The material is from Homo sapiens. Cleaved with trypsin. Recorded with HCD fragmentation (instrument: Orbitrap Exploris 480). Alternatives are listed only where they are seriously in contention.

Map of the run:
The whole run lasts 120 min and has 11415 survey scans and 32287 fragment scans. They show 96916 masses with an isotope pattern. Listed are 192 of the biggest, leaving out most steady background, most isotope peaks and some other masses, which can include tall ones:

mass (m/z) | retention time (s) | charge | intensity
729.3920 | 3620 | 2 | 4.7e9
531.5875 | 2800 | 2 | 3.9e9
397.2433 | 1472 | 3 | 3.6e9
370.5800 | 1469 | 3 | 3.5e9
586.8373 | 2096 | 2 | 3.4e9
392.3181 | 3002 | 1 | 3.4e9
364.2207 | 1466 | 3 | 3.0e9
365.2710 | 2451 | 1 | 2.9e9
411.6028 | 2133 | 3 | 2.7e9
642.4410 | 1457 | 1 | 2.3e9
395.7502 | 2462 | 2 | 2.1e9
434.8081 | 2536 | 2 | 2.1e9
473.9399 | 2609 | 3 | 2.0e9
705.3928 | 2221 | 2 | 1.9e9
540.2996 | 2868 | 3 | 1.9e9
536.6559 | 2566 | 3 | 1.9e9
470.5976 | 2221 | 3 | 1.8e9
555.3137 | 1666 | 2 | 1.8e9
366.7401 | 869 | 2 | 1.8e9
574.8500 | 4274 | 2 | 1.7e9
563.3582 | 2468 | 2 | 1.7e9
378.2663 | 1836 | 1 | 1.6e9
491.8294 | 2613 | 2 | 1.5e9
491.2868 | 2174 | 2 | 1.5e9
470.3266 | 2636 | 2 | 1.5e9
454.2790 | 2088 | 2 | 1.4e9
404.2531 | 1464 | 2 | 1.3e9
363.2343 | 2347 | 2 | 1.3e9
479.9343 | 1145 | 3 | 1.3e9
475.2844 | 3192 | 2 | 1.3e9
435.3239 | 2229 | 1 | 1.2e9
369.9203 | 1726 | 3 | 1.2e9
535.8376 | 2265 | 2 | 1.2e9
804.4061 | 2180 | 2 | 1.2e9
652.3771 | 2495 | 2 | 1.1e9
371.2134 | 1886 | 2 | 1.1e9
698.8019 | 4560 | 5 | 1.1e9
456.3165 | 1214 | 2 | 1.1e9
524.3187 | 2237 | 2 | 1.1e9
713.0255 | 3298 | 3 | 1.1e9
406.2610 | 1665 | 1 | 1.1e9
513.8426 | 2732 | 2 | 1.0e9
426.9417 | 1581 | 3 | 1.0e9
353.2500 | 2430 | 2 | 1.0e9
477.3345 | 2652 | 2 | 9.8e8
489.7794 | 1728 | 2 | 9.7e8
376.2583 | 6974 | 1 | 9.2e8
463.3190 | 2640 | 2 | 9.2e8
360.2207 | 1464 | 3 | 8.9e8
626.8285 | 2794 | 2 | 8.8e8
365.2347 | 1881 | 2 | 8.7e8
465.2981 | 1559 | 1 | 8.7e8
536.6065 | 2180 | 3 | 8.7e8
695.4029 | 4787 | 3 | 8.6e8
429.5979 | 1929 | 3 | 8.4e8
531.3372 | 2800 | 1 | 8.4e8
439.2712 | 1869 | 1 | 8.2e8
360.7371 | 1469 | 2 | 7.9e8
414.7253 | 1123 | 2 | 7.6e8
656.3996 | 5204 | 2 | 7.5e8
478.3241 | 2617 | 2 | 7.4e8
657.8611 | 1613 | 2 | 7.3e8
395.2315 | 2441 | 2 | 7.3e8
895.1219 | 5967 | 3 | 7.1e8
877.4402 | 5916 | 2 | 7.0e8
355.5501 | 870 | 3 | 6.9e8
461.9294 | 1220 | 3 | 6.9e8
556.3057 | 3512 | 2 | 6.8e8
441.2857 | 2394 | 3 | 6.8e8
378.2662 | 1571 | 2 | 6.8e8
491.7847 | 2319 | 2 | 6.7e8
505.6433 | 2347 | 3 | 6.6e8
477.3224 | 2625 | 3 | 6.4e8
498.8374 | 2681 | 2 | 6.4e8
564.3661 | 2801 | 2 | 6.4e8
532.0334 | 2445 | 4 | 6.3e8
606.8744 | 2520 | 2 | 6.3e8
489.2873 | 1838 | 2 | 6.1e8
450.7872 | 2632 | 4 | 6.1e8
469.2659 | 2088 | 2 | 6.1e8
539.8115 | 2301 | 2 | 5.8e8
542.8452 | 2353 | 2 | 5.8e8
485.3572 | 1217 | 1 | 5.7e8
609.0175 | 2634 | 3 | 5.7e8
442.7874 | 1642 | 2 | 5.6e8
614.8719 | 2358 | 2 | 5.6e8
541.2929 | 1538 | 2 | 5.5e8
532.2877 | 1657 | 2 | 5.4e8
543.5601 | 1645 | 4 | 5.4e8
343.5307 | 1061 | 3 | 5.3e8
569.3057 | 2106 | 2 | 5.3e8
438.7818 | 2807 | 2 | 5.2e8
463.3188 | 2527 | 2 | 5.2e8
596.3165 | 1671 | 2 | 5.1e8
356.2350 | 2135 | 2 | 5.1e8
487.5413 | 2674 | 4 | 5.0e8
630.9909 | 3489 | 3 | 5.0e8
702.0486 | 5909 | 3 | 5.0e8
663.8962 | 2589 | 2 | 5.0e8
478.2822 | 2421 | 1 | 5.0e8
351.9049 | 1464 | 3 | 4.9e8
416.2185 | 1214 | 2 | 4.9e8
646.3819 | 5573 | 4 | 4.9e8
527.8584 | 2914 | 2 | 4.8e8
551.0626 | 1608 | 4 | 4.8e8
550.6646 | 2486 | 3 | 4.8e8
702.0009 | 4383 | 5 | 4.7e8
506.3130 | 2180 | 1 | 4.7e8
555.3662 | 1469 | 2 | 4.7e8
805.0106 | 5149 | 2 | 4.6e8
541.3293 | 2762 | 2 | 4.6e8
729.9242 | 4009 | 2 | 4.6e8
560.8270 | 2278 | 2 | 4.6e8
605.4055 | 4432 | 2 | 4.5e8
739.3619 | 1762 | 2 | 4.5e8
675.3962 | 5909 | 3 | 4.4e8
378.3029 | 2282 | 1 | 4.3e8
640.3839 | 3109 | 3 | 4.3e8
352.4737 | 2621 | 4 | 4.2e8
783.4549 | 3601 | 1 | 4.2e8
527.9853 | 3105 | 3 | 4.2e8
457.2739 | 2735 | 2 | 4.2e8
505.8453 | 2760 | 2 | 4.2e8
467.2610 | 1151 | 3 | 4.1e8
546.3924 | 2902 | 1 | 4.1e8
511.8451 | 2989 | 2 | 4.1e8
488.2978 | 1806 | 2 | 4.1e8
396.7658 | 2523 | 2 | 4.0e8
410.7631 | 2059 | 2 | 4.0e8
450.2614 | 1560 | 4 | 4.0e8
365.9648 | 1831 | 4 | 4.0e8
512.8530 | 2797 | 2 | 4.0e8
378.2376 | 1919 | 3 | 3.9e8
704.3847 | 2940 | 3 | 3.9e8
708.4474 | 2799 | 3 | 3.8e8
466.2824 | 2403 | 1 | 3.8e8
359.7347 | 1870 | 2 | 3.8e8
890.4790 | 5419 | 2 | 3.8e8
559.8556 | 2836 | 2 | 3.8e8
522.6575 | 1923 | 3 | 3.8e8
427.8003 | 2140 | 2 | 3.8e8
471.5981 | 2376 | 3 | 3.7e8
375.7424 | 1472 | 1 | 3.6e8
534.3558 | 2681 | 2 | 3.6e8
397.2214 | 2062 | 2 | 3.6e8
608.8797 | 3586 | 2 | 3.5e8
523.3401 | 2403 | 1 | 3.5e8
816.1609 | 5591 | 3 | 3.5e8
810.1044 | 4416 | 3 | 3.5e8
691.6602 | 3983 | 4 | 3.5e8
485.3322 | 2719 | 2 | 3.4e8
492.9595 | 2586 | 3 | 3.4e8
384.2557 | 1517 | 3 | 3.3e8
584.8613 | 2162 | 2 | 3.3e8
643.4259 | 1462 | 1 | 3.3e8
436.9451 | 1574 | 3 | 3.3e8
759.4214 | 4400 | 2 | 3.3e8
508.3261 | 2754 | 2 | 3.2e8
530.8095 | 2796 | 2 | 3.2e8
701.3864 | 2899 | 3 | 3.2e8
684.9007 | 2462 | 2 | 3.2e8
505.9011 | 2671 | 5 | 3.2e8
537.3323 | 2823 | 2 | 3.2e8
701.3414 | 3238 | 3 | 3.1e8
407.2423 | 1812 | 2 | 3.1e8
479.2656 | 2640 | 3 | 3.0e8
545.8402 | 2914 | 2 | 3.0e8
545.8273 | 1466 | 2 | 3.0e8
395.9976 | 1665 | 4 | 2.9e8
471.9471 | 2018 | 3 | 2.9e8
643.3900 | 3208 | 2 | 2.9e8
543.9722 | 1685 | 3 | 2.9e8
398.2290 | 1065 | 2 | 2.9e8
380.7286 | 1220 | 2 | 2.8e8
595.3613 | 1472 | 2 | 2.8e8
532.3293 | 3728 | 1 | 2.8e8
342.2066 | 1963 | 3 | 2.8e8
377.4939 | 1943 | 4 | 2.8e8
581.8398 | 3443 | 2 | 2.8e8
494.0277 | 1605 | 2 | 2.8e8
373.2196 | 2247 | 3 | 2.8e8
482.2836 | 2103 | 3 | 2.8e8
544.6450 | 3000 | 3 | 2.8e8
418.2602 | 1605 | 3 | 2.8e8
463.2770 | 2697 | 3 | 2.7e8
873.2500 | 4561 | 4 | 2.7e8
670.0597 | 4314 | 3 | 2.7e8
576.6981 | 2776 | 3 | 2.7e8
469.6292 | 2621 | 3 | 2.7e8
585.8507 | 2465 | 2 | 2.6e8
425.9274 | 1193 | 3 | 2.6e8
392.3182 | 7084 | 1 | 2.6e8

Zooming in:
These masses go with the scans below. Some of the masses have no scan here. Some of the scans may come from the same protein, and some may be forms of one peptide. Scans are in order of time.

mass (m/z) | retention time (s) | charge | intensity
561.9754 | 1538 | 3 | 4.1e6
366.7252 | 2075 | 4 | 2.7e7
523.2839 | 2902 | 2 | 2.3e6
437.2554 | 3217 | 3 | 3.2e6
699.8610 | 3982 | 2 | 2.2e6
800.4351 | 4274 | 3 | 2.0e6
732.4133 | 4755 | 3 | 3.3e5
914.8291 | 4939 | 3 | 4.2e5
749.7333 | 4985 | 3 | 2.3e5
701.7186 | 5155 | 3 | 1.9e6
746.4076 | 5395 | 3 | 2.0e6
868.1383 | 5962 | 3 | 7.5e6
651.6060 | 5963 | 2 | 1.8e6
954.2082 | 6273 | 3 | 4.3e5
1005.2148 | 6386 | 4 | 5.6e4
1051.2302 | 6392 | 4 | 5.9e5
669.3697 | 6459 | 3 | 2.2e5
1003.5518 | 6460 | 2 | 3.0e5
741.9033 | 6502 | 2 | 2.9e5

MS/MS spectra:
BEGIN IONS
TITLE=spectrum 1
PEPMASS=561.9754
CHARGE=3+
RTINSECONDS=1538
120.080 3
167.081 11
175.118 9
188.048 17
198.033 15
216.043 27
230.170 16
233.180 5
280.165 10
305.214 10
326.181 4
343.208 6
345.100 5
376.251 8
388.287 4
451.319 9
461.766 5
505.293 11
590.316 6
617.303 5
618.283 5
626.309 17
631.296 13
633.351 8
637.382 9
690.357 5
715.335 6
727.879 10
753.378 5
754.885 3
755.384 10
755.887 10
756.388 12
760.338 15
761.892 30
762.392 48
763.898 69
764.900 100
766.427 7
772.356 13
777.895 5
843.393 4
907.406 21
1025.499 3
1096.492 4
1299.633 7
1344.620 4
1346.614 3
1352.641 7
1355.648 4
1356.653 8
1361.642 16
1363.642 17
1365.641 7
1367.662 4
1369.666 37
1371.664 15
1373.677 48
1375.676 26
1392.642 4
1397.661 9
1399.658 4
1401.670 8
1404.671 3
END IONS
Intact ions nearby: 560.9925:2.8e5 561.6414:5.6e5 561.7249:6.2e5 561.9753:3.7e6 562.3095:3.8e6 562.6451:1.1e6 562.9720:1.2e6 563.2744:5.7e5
Matched peaks: y1 = 451.319; y3 = 637.382; y4 = 766.427; y5 2+ = 461.766; y7 2+ = 590.316; b1 = 376.251; b2 = 505.293; b3 = 633.351; b4 = 762.392; b8 2+ = 617.303; tag ion = 305.214
Match: [TMTpro]-AEQEREGEK[TMTpro], high, 90%
Protein: Interferon-induced GTP-binding protein Mx1 (MX1, P20591)

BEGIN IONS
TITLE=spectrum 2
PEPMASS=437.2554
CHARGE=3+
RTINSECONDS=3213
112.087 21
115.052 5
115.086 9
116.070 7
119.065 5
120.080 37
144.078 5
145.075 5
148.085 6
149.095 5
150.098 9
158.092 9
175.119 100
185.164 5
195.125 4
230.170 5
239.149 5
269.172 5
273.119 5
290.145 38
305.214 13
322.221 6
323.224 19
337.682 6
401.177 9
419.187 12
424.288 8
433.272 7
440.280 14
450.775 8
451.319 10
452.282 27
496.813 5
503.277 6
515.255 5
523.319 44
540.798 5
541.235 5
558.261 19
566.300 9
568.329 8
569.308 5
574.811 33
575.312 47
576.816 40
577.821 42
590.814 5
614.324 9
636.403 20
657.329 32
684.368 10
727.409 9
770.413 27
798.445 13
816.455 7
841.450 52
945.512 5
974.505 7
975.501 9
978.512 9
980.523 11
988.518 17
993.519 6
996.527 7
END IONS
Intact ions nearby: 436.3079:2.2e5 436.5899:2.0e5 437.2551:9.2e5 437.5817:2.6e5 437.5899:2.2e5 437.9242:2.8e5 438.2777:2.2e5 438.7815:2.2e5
Matched peaks: y1 = 175.119; y2 = 290.145; y3 = 419.187; y5 2+ = 337.682; b1 = 452.282; b2 = 523.319; b3 = 636.403; b7 2+ = 568.329; y1-NH3 = 158.092; y2-NH3 = 273.119; y3-H2O = 401.177; y4-NH3 = 558.261; y5-NH3 = 657.329; y6-NH3 = 770.413; y7-NH3 = 841.450; a1 = 424.288; R-NH3 immonium = 112.087; F immonium = 120.080; tag ion = 305.214
Match: [TMTpro]-FALVREDR, very high, 99%
Protein: Alpha-1B-glycoprotein (A1BG, P04217)

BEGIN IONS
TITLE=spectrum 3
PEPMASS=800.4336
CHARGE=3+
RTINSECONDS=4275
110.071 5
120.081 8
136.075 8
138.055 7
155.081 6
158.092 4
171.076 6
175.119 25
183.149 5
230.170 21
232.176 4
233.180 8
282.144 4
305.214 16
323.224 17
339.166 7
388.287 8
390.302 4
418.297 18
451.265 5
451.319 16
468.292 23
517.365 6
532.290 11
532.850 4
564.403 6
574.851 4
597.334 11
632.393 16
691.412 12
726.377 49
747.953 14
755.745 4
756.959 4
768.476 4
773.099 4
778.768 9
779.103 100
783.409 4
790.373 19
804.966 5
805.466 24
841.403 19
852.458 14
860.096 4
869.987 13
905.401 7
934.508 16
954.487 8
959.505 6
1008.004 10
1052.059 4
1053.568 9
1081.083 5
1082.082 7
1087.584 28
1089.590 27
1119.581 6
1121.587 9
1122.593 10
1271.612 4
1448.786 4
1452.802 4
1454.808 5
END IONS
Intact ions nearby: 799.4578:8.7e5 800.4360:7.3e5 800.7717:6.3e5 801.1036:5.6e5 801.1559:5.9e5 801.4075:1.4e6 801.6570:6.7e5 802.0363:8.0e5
Matched peaks: y1 = 175.119; y4 = 532.290; y6 = 790.373; y7 = 905.401; b1 = 418.297; b2 = 517.365; b3 = 632.393; b4 2+ = 532.850; b7 2+ = 691.412; b8 2+ = 747.953; b9 2+ = 805.466; b10 2+ = 869.987; b11 2+ = 934.508; y1-NH3 = 158.092; y4-CH4SO = 468.292; y5-CH4SO = 597.334; y6-CH4SO = 726.377; y7-CH4SO = 841.403; y8-CH4SO = 954.487; y11-CH4SO = 1271.612; a1 = 390.302; prec-CH4SO 3+ = 779.103; tag ion = 305.214
Match: [TMTpro]-LVDK[TMTpro]STELN[Deamidated]EEPLM[Oxidation]R, moderate, 70% or [TMTpro]-LVDK[TMTpro]STELN[Deamidated]EEP[Oxidation]LMR, very low, 25%
The fragments leave the site open.
Protein: Collagen alpha-3(VI) chain (COL6A3, P12111)

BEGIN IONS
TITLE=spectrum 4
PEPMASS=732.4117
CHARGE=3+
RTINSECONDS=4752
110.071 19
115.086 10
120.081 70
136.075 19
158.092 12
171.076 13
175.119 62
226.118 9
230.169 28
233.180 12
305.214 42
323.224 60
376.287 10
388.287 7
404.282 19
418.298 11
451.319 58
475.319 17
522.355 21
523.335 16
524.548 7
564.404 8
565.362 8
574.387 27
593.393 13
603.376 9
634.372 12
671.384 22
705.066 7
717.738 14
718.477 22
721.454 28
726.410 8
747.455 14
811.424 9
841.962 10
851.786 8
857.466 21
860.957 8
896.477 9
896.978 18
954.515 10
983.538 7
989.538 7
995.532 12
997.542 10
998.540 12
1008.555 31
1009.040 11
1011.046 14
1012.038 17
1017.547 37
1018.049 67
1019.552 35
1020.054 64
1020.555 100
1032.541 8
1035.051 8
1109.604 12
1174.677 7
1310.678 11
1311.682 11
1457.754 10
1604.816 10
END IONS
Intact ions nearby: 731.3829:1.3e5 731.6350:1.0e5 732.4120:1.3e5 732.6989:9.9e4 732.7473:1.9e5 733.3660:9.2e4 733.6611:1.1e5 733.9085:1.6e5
Matched peaks: y1 = 175.119; y6 = 671.384; y14 2+ = 811.424; y15 2+ = 860.957; y16 2+ = 896.477; b1 = 404.282; b2 = 475.319; b3 = 574.387; b4 = 721.454; b13 2+ = 841.962; b15 2+ = 954.515; y1-NH3 = 158.092; y9-NH3 = 1008.555; y10-NH3 = 1109.604; y12-NH3 = 1310.678; y13-NH3 = 1457.754; y14-NH3 = 1604.816; a1 = 376.287; prec-H2O 3+ = 726.410; F immonium = 120.081; tag ion = 305.214; y16 2+ M+1 = 896.978; y12-NH3 M+1 = 1311.682
Match: [TMTpro]-VAVFFSNTPTRASPQLR, very high, 99%
Protein: Collagen alpha-3(VI) chain (COL6A3, P12111)

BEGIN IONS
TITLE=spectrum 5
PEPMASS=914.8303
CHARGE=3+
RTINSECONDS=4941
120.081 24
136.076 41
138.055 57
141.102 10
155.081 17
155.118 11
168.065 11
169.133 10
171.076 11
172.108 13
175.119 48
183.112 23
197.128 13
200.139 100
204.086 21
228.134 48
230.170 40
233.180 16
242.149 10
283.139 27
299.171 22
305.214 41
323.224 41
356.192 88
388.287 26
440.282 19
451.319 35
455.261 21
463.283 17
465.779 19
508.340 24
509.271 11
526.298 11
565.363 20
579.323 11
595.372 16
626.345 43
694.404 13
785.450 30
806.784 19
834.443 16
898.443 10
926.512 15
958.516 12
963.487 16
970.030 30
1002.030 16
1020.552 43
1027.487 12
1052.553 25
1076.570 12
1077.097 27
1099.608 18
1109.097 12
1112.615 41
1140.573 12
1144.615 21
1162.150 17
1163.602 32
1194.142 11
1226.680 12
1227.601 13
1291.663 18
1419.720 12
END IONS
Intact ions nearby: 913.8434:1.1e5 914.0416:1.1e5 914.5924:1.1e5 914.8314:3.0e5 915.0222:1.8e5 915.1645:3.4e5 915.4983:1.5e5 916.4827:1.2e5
Matched peaks: y1 = 175.119; y5 = 579.323; y8 = 898.443; y9 = 1027.487; y10 = 1140.573; y11 = 1227.601; y14 2+ = 958.516; y15 2+ = 1002.030; y16 2+ = 1052.553; y17 2+ = 1109.097; y18 2+ = 1144.615; y19 2+ = 1194.142; b2 = 228.134; b3 = 356.192; b4 = 455.261; b5 = 526.298; y8-CH4SO = 834.443; y9-CH4SO = 963.487; y10-CH4SO = 1076.570; y11-CH4SO = 1163.602; y12-CH4SO = 1291.663; y13-CH4SO = 1419.720; y14-CH4SO 2+ = 926.512; y15-CH4SO 2+ = 970.030; y16-CH4SO 2+ = 1020.552; y17-CH4SO 2+ = 1077.097; y18-CH4SO 2+ = 1112.615; y19-CH4SO 2+ = 1162.150; b5-NH3 = 509.271; a2 = 200.139; int(QVA) = 299.171; F immonium = 120.081; tag ion = 305.214
Match: NLQVALTSK[TMTpro]QQSLETAM[Oxidation]SFVAR, very high, 99%
Protein: Collagen alpha-3(VI) chain (COL6A3, P12111)

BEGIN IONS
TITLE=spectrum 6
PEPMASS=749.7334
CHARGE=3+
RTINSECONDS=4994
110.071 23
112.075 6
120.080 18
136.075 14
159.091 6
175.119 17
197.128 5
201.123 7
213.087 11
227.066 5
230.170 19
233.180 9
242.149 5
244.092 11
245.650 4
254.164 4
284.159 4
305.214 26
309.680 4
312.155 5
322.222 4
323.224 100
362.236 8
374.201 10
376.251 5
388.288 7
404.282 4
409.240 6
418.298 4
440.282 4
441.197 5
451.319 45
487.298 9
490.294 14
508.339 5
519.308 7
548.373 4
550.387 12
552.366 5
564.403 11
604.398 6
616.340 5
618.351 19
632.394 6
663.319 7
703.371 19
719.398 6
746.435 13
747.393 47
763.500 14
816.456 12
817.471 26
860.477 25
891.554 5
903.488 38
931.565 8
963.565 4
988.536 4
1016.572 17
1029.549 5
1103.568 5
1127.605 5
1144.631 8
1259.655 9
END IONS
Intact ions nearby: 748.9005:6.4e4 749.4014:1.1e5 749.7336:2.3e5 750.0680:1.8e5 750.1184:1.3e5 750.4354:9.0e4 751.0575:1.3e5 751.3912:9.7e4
Matched peaks: y1 = 175.119; y4 = 487.298; y5 = 616.340; y6 = 703.371; y7 = 816.456; y8 = 903.488; y9 = 1016.572; y10 = 1144.631; y11 = 1259.655; b1 = 362.236; b2 = 490.294; b3 = 618.351; b4 = 747.393; b5 = 860.477; b6 = 988.536; b7 = 1103.568; y10-NH3 = 1127.605; a4 = 719.398; tag ion = 305.214
Match: [TMTpro]-GQQEIQDQLSLSEALQR, very high, 99%
Protein: Interferon-induced GTP-binding protein Mx1 (MX1, P20591)

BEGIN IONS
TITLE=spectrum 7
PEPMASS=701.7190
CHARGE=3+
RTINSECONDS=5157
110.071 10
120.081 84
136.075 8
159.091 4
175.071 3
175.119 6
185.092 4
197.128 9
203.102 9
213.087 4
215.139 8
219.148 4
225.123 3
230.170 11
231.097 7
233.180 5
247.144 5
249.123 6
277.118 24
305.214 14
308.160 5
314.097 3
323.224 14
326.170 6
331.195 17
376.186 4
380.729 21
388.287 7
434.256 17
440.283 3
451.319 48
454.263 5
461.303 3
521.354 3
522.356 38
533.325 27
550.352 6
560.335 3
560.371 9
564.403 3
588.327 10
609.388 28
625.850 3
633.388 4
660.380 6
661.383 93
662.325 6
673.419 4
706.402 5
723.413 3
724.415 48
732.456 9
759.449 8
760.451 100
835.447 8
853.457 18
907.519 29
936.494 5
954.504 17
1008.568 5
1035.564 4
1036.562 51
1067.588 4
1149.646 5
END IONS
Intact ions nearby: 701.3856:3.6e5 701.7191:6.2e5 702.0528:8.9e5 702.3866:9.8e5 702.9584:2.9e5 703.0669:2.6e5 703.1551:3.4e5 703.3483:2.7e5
Matched peaks: y1 = 451.319; y2 = 522.356; y3 = 609.388; y4 = 724.415; y5 = 853.457; y6 = 954.504; y7 = 1067.588; y12 2+ = 835.447; b1 = 434.256; b2 = 533.325; b3 = 661.383; b4 = 760.451; b5 = 907.519; b6 = 1036.562; b7 = 1149.646; y4-H2O = 706.402; y6-H2O = 936.494; a3 = 633.388; a4 = 732.456; a6 = 1008.568; int(IT-H2O) = 197.128; int(TE-CO) = 203.102; int(TE-H2O) = 213.087; int(IT) = 215.139; int(VF-CO) = 219.148; int(TE) = 231.097; int(VF) = 247.144; int(FE-CO) = 249.123; int(FE) = 277.118; int(VFE) = 376.186; F immonium = 120.081; tag ion = 305.214
Match: [TMTpro]-EVQVFEITEN[Deamidated]SAK[TMTpro], very high, 99%
Protein: Collagen alpha-3(VI) chain (COL6A3, P12111)

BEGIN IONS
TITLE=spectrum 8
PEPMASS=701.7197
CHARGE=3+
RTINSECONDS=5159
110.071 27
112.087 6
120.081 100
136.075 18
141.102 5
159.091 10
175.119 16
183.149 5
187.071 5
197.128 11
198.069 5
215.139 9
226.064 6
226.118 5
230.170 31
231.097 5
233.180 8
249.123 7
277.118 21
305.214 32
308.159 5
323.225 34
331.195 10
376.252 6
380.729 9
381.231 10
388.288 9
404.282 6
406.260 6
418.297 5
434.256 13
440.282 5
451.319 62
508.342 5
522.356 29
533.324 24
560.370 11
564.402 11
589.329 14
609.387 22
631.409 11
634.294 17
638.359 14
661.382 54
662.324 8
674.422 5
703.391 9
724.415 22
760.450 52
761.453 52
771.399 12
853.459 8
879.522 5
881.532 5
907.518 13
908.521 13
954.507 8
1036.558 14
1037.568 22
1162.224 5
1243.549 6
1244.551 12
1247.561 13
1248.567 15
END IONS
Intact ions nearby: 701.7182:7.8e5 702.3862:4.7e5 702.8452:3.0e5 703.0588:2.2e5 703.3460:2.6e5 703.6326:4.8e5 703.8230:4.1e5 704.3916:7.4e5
Same precursor as scan 7 and at about the same time. Recurring here: scan 7's b5, b6, y1, y2, y3, y4, y5 and y6.
Matched peaks: y1 = 451.319; y2 = 522.356; y3 = 609.387; y4 = 724.415; y5 = 853.459; y6 = 954.507; b1 = 434.256; b2 = 533.324; b3 = 661.382; b4 = 760.450; b5 = 907.518; b6 = 1036.558; a1 = 406.260; a5 = 879.522; int(IT-H2O) = 197.128; int(IT) = 215.139; int(TE) = 231.097; int(FE-CO) = 249.123; int(FE) = 277.118; F immonium = 120.081; tag ion = 305.214; b5 M+1 = 908.521
Match: [TMTpro]-EVQVFEITEN[Deamidated]SAK[TMTpro], very high, 99%
Protein: Collagen alpha-3(VI) chain (COL6A3, P12111)

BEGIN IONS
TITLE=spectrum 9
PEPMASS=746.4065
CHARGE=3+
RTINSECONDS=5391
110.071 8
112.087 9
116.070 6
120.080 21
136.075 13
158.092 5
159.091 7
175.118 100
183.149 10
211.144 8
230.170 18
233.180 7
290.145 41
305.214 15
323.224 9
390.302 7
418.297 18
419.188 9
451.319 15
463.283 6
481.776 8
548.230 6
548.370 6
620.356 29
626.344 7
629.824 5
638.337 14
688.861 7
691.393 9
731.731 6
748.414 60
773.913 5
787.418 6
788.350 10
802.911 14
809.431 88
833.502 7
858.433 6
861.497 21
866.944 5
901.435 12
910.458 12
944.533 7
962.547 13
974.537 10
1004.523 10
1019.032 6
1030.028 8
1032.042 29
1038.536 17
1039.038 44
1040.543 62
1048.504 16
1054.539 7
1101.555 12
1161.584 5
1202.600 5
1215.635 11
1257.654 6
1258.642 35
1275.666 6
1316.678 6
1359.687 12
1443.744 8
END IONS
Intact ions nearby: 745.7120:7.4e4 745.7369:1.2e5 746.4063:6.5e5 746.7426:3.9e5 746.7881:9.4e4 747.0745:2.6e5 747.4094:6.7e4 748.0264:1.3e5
Matched peaks: y1 = 175.118; y2 = 290.145; y3 = 419.188; y4 = 548.230; y10 = 1275.666; y10 2+ = 638.337; y11 2+ = 688.861; y13 2+ = 773.913; y14 2+ = 809.431; y15 2+ = 866.944; y16 2+ = 910.458; b1 = 418.297; b3 = 620.356; b4 = 691.393; b5 = 748.414; b6 = 861.497; b7 = 962.547; b15 2+ = 974.537; b16 2+ = 1032.042; y1-NH3 = 158.092; y6-NH3 = 788.350; y7-NH3 = 901.435; y8-NH3 = 1048.504; y9-NH3 = 1161.584; y10-H2O = 1257.654; y10-NH3 = 1258.642; y10-NH3 2+ = 629.824; y11-NH3 = 1359.687; y15-NH3 2+ = 858.433; b7-H2O = 944.533; a1 = 390.302; a6 = 833.502; int(PL-CO) = 183.149; int(PL) = 211.144; R-NH3 immonium = 112.087; F immonium = 120.080; tag ion = 305.214
Match: [TMTpro]-LSDAGITPLFLTRQ[Deamidated]EDR, very high, 99%
Protein: Collagen alpha-3(VI) chain (COL6A3, P12111)

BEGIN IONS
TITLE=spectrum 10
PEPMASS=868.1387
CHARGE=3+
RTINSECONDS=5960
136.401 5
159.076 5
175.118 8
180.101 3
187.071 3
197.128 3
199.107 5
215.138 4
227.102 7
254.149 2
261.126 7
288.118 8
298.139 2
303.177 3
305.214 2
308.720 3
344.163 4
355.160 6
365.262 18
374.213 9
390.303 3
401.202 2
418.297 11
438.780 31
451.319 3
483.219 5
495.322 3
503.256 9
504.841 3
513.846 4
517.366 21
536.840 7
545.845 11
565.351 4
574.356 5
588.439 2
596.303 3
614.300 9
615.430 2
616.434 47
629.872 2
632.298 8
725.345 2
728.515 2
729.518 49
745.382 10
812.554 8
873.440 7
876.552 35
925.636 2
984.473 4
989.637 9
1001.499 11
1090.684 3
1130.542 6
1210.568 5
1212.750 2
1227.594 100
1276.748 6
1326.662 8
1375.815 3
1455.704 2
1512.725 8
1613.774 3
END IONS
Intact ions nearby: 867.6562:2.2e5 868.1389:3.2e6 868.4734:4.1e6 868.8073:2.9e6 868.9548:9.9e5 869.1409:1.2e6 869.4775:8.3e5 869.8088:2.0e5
Matched peaks: y1 = 175.118; y2 = 303.177; y3 = 374.213; y4 = 503.256; y5 = 632.298; y6 = 745.382; y7 = 873.440; y8 = 1001.499; y9 = 1130.542; y10 = 1227.594; y10 2+ = 614.300; y11 = 1326.662; y12 = 1455.704; y13 = 1512.725; y14 = 1613.774; b1 = 418.297; b2 = 517.366; b3 = 616.434; b4 = 729.518; b5 = 876.552; b6 = 989.637; b7 = 1090.684; b9 = 1276.748; b10 = 1375.815; y8-NH3 = 984.473; y10-NH3 = 1210.568; b5-CH4SO = 812.554; b6-CH4SO = 925.636; b9-CH4SO = 1212.750; a1 = 390.303; a3 = 588.439; int(TG) = 159.076; int(GE) = 187.071; int(VP) = 197.128; int(PE-CO) = 199.107; int(LT) = 215.138; int(PE) = 227.102; int(LM[Oxidation]) = 261.126; int(TGE) = 288.118; int(PEQ) = 355.160; int(LTGE) = 401.202; int(PEQQ) = 483.219; int(PEQQL) = 596.303; int(PEQQLE) = 725.345; tag ion = 305.214
Match: [TMTpro]-IVVLM[Oxidation]LTGEVPEQQLEEAQR, very high, 99%
Protein: Collagen alpha-3(VI) chain (COL6A3, P12111)

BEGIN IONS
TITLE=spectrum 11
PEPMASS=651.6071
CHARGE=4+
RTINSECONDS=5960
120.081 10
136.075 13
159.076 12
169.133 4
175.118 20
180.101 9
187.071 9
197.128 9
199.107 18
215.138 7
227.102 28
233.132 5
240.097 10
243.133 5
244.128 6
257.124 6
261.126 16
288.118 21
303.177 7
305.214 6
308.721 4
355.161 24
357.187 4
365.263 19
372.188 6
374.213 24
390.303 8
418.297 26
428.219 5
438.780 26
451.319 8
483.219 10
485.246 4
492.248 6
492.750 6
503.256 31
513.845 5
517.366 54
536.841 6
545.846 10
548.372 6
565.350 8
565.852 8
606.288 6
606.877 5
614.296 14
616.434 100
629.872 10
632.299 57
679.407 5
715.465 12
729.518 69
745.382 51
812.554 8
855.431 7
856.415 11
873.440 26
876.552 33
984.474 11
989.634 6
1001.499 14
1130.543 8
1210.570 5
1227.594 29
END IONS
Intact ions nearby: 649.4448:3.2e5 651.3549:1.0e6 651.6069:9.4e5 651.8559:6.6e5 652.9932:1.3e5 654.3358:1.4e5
Matched peaks: y1 = 175.118; y2 = 303.177; y3 = 374.213; y4 = 503.256; y5 = 632.299; y6 = 745.382; y7 = 873.440; y8 = 1001.499; y9 = 1130.543; y10 = 1227.594; y10 2+ = 614.296; b1 = 418.297; b2 = 517.366; b3 = 616.434; b4 = 729.518; b5 = 876.552; b6 = 989.634; y3-NH3 = 357.187; y4-H2O = 485.246; y7-H2O = 855.431; y7-NH3 = 856.415; y7-H2O 2+ = 428.219; y8-NH3 = 984.474; y8-H2O 2+ = 492.248; y10-NH3 = 1210.570; b5-CH4SO = 812.554; a1 = 390.303; int(TG) = 159.076; int(VP-CO) = 169.133; int(GE) = 187.071; int(VP) = 197.128; int(PE-CO) = 199.107; int(LT) = 215.138; int(PE) = 227.102; int(LM[Oxidation]-CO) = 233.132; int(LE) = 243.133; int(QQ) = 257.124; int(LM[Oxidation]) = 261.126; int(TGE) = 288.118; int(PEQ) = 355.161; int(PEQQ) = 483.219; tag ion = 305.214; y8-H2O 2+ M+1 = 492.750
Match: [TMTpro]-IVVLM[Oxidation]LTGEVPEQQLEEAQR with an M+1 precursor, very high, 99%
Protein: Collagen alpha-3(VI) chain (COL6A3, P12111)

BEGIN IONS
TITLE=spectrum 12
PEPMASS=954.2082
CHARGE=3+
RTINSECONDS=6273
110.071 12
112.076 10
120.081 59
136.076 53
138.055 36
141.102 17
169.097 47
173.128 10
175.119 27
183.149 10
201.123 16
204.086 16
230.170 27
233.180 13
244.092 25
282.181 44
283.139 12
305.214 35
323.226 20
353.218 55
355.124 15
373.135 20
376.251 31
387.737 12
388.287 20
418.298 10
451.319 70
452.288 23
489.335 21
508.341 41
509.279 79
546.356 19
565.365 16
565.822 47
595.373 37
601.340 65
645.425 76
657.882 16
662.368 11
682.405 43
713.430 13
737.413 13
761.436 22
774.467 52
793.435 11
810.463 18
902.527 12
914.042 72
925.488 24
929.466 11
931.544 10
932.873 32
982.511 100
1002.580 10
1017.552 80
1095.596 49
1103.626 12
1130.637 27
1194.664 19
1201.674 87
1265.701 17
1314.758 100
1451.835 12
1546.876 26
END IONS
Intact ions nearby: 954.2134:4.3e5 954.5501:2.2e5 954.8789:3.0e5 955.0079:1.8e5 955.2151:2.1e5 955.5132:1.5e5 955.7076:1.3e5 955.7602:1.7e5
Matched peaks: y1 = 451.319; y2 = 508.341; y3 = 595.373; y4 = 682.405; y5 = 810.463; y6 = 925.488; y7 = 982.511; y8 = 1095.596; y9 = 1194.664; y10 = 1265.701; y13 = 1546.876; b1 = 376.251; b2 = 489.335; b3 = 546.356; b4 = 645.425; b5 = 774.467; b6 = 902.527; b7 = 1017.552; b8 = 1130.637; b9 = 1201.674; b10 = 1314.758; y5-NH3 = 793.435; int(PA-CO) = 141.102; int(PA) = 169.097; int(QD) = 244.092; int(ALP) = 282.181; int(ALPA) = 353.218; int(EQD-H2O) = 355.124; int(EQD) = 373.135; int(PAIAV) = 452.288; tag ion = 305.214
Match: [TMTpro]-ALGVEQDLALPAIAVIGDQSSGK[TMTpro], very high, 99%
Protein: Interferon-induced GTP-binding protein Mx1 (MX1, P20591) (or a close relative)

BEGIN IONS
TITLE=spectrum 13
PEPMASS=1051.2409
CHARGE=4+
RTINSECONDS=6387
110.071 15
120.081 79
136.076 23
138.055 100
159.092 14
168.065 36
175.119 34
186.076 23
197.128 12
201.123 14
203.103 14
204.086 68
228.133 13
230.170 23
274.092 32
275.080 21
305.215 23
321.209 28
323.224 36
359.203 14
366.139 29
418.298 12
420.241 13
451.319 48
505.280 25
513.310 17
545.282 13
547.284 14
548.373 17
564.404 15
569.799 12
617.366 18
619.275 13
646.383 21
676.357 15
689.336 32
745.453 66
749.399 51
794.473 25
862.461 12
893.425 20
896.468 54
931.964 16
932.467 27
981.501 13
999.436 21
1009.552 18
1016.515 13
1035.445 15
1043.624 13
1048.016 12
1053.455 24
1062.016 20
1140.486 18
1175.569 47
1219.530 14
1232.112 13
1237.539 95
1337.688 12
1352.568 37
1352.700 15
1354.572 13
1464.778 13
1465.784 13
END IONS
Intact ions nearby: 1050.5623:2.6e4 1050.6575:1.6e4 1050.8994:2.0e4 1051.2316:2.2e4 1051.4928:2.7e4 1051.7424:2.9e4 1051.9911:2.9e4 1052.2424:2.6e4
Matched peaks: y2 = 203.103; y3 = 359.203; y4 = 545.282; y6 = 689.336; y8 = 893.425; y9 = 1053.455; y10 = 1140.486; y11 = 1237.539; y11 2+ = 619.275; y12 = 1352.568; b1 = 420.241; b4 = 749.399; b5 = 896.468; b6 = 1009.552; b10 = 1464.778; b13 2+ = 931.964; b14 2+ = 981.501; b17 2+ = 1175.569; b18 2+ = 1232.112; y9-H2O = 1035.445; y11-H2O = 1219.530; H immonium = 110.071; F immonium = 120.081; W immonium = 159.092; tag ion = 305.215; b13 2+ M+1 = 932.467; b10 M+1 = 1465.784
Match: [TMTpro]-DLTDFLENVLTC[Carbamidomethyl]HVC[Carbamidomethyl]LDIC[Carbamidomethyl]NIDPSC[Carbamidomethyl]GFGSWRPS, very high, 99%
Protein: Collagen alpha-3(VI) chain (COL6A3, P12111)

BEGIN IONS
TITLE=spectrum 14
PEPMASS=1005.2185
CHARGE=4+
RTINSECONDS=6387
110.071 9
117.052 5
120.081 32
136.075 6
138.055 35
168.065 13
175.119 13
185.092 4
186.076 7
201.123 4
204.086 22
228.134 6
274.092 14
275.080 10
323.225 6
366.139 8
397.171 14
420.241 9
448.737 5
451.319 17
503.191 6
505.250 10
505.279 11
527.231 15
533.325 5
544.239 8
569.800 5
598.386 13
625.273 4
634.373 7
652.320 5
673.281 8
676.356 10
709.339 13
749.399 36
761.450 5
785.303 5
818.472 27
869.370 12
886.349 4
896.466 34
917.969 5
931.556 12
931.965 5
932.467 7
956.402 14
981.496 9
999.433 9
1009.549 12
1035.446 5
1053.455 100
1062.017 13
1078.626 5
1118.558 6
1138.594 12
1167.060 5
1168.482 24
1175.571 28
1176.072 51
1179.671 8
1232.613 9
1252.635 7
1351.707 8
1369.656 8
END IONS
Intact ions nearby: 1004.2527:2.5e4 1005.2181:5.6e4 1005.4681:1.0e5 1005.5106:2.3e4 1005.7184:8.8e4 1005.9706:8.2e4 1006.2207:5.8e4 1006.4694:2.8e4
Compared with scan 13, the neutral mass is about 184.09 Da lighter. Shared peaks include scan 13's b1, b4, b5, b6, b13 2+, b14 2+ and b17 2+. Shifted by that mass: scan 13's y3 to 175.119 (y1 here), y6 to 505.250 (y4 here), y8 to 709.339 (y6 here), y9 to 869.370 (y7 here), y10 to 956.402 (y8 here).
Matched peaks: y1 = 175.119; y4 = 505.250; y5 = 652.320; y6 = 709.339; y7 = 869.370; y8 = 956.402; y9 = 1053.455; y9 2+ = 527.231; y10 = 1168.482; b1 = 420.241; b2 = 533.325; b3 = 634.373; b4 = 749.399; b5 = 896.466; b6 = 1009.549; b7 = 1138.594; b8 = 1252.635; b9 = 1351.707; b13 2+ = 931.965; b14 2+ = 981.496; b17 2+ = 1175.571; y9-H2O = 1035.446; b17-NH3 2+ = 1167.060; int(PS) = 185.092; int(NI) = 228.134; int(C[Carbamidomethyl]N) = 275.080; int(DIC[Carbamidomethyl]N) = 503.191; H immonium = 110.071; F immonium = 120.081; b13 2+ M+1 = 932.467; b17 2+ M+1 = 1176.072
Match: [TMTpro]-DLTDFLENVLTC[Carbamidomethyl]HVC[Carbamidomethyl]LDIC[Carbamidomethyl]NIDPSC[Carbamidomethyl]GFGSWR, very high, 99%
Protein: Collagen alpha-3(VI) chain (COL6A3, P12111)

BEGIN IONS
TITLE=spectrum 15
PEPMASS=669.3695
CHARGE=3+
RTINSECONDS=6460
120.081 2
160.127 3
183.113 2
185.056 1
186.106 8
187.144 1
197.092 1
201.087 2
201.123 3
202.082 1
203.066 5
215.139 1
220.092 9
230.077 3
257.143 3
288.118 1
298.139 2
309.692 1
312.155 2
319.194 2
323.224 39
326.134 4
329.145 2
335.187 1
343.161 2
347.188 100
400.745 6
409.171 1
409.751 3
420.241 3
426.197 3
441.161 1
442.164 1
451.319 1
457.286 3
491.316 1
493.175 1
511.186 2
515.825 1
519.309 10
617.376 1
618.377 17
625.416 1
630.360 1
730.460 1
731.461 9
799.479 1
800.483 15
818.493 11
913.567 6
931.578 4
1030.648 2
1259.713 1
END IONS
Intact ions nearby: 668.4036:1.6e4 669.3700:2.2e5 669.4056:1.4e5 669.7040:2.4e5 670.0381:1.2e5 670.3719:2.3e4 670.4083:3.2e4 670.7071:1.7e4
Matched peaks: y2 = 220.092; b1 = 420.241; b2 = 519.309; b3 = 618.377; b4 = 731.461; b5 = 818.493; b6 = 931.578; b7 = 1030.648; b9 = 1259.713; y2-H2O = 202.082; y2-NH3 = 203.066; b5-H2O = 800.483; b6-H2O = 913.567; a2 = 491.316; int(AES) = 288.118; int(VND) = 329.145; int(NDL) = 343.161
Match: [TMTpro]-DVVLSIVNDLTIAESN, very high, 99%
Protein: Collagen alpha-3(VI) chain (COL6A3, P12111)

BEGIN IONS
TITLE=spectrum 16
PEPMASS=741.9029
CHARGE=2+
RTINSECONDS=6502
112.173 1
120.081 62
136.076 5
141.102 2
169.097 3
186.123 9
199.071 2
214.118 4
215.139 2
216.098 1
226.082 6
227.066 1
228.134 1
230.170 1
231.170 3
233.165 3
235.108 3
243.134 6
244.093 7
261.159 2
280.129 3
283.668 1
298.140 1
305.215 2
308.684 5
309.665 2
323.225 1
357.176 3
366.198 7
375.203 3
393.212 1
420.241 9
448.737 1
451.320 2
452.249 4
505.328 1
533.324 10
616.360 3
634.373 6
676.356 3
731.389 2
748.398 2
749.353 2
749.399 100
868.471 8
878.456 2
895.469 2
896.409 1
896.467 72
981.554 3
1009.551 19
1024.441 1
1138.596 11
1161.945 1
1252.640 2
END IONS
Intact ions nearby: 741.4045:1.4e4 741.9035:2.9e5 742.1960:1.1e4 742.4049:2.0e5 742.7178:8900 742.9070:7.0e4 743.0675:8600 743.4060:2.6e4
Against scan 14, the neutral mass is about 2535.05 Da lighter. Shared peaks include that scan's b1, b2, b3, b4, b5, b6, b7 and b8.
Matched peaks: y2 = 231.170; b1 = 420.241; b2 = 533.324; b3 = 634.373; b4 = 749.399; b5 = 896.467; b6 = 1009.551; b7 = 1138.596; b8 = 1252.640; b3-H2O = 616.360; b4-H2O = 731.389; b5-H2O = 878.456; a2 = 505.328; a5 = 868.471; a6 = 981.554; int(NV-CO) = 186.123; int(NV) = 214.118; int(LT) = 215.139; int(EN-CO) = 216.098; int(EN-H2O) = 226.082; int(FL-CO) = 233.165; int(LE) = 243.134; int(EN) = 244.093; int(FL) = 261.159; int(LEN) = 357.176; F immonium = 120.081; tag ion = 305.215
Match: [TMTpro]-DLTDFLENVL, very high, 99%
Protein: Collagen alpha-3(VI) chain (COL6A3, P12111)

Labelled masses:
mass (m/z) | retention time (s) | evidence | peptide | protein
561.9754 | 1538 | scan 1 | [TMTpro]-AEQEREGEK[TMTpro] | MX1
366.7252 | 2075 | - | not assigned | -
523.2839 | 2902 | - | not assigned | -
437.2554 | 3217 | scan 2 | [TMTpro]-FALVREDR | A1BG
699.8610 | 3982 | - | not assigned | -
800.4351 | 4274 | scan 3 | [TMTpro]-LVDK[TMTpro]STELN[Deamidated]EEPLM[Oxidation]R (site uncertain) | COL6A3
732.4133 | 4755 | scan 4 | [TMTpro]-VAVFFSNTPTRASPQLR | COL6A3
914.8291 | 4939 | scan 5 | NLQVALTSK[TMTpro]QQSLETAM[Oxidation]SFVAR | COL6A3
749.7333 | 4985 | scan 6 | [TMTpro]-GQQEIQDQLSLSEALQR | MX1
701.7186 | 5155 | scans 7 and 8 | [TMTpro]-EVQVFEITEN[Deamidated]SAK[TMTpro] | COL6A3
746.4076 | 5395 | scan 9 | [TMTpro]-LSDAGITPLFLTRQ[Deamidated]EDR | COL6A3
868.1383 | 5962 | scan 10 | [TMTpro]-IVVLM[Oxidation]LTGEVPEQQLEEAQR | COL6A3
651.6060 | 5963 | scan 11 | [TMTpro]-IVVLM[Oxidation]LTGEVPEQQLEEAQR with an M+1 precursor | COL6A3
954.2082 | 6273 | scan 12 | [TMTpro]-ALGVEQDLALPAIAVIGDQSSGK[TMTpro] | MX1 (or a close relative)
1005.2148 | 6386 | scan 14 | [TMTpro]-DLTDFLENVLTC[Carbamidomethyl]HVC[Carbamidomethyl]LDIC[Carbamidomethyl]NIDPSC[Carbamidomethyl]GFGSWR | COL6A3
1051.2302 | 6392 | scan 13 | [TMTpro]-DLTDFLENVLTC[Carbamidomethyl]HVC[Carbamidomethyl]LDIC[Carbamidomethyl]NIDPSC[Carbamidomethyl]GFGSWRPS | COL6A3
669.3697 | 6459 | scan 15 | [TMTpro]-DVVLSIVNDLTIAESN | COL6A3
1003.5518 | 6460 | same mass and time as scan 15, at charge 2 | [TMTpro]-DVVLSIVNDLTIAESN | COL6A3
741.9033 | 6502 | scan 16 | [TMTpro]-DLTDFLENVL | COL6A3

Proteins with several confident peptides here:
- Scans 1, 6 and 12: 3 peptides of Interferon-induced GTP-binding protein Mx1 (MX1, P20591). These scans cover residues 61-83, 282-298 and 511-519 of its 662 residues. 1 of the peptides could also come from a close relative.
- Scans 3, 4, 5, 7, 8, 9, 10, 11, 13, 14, 15 and 16: 10 peptides of Collagen alpha-3(VI) chain (COL6A3, P12111). These scans cover residues 2423-2438, 2475-2496, 2511-2527, 2533-2549, 2573-2605, 2738-2757, 2797-2811 and 2994-3006 of its 3177 residues.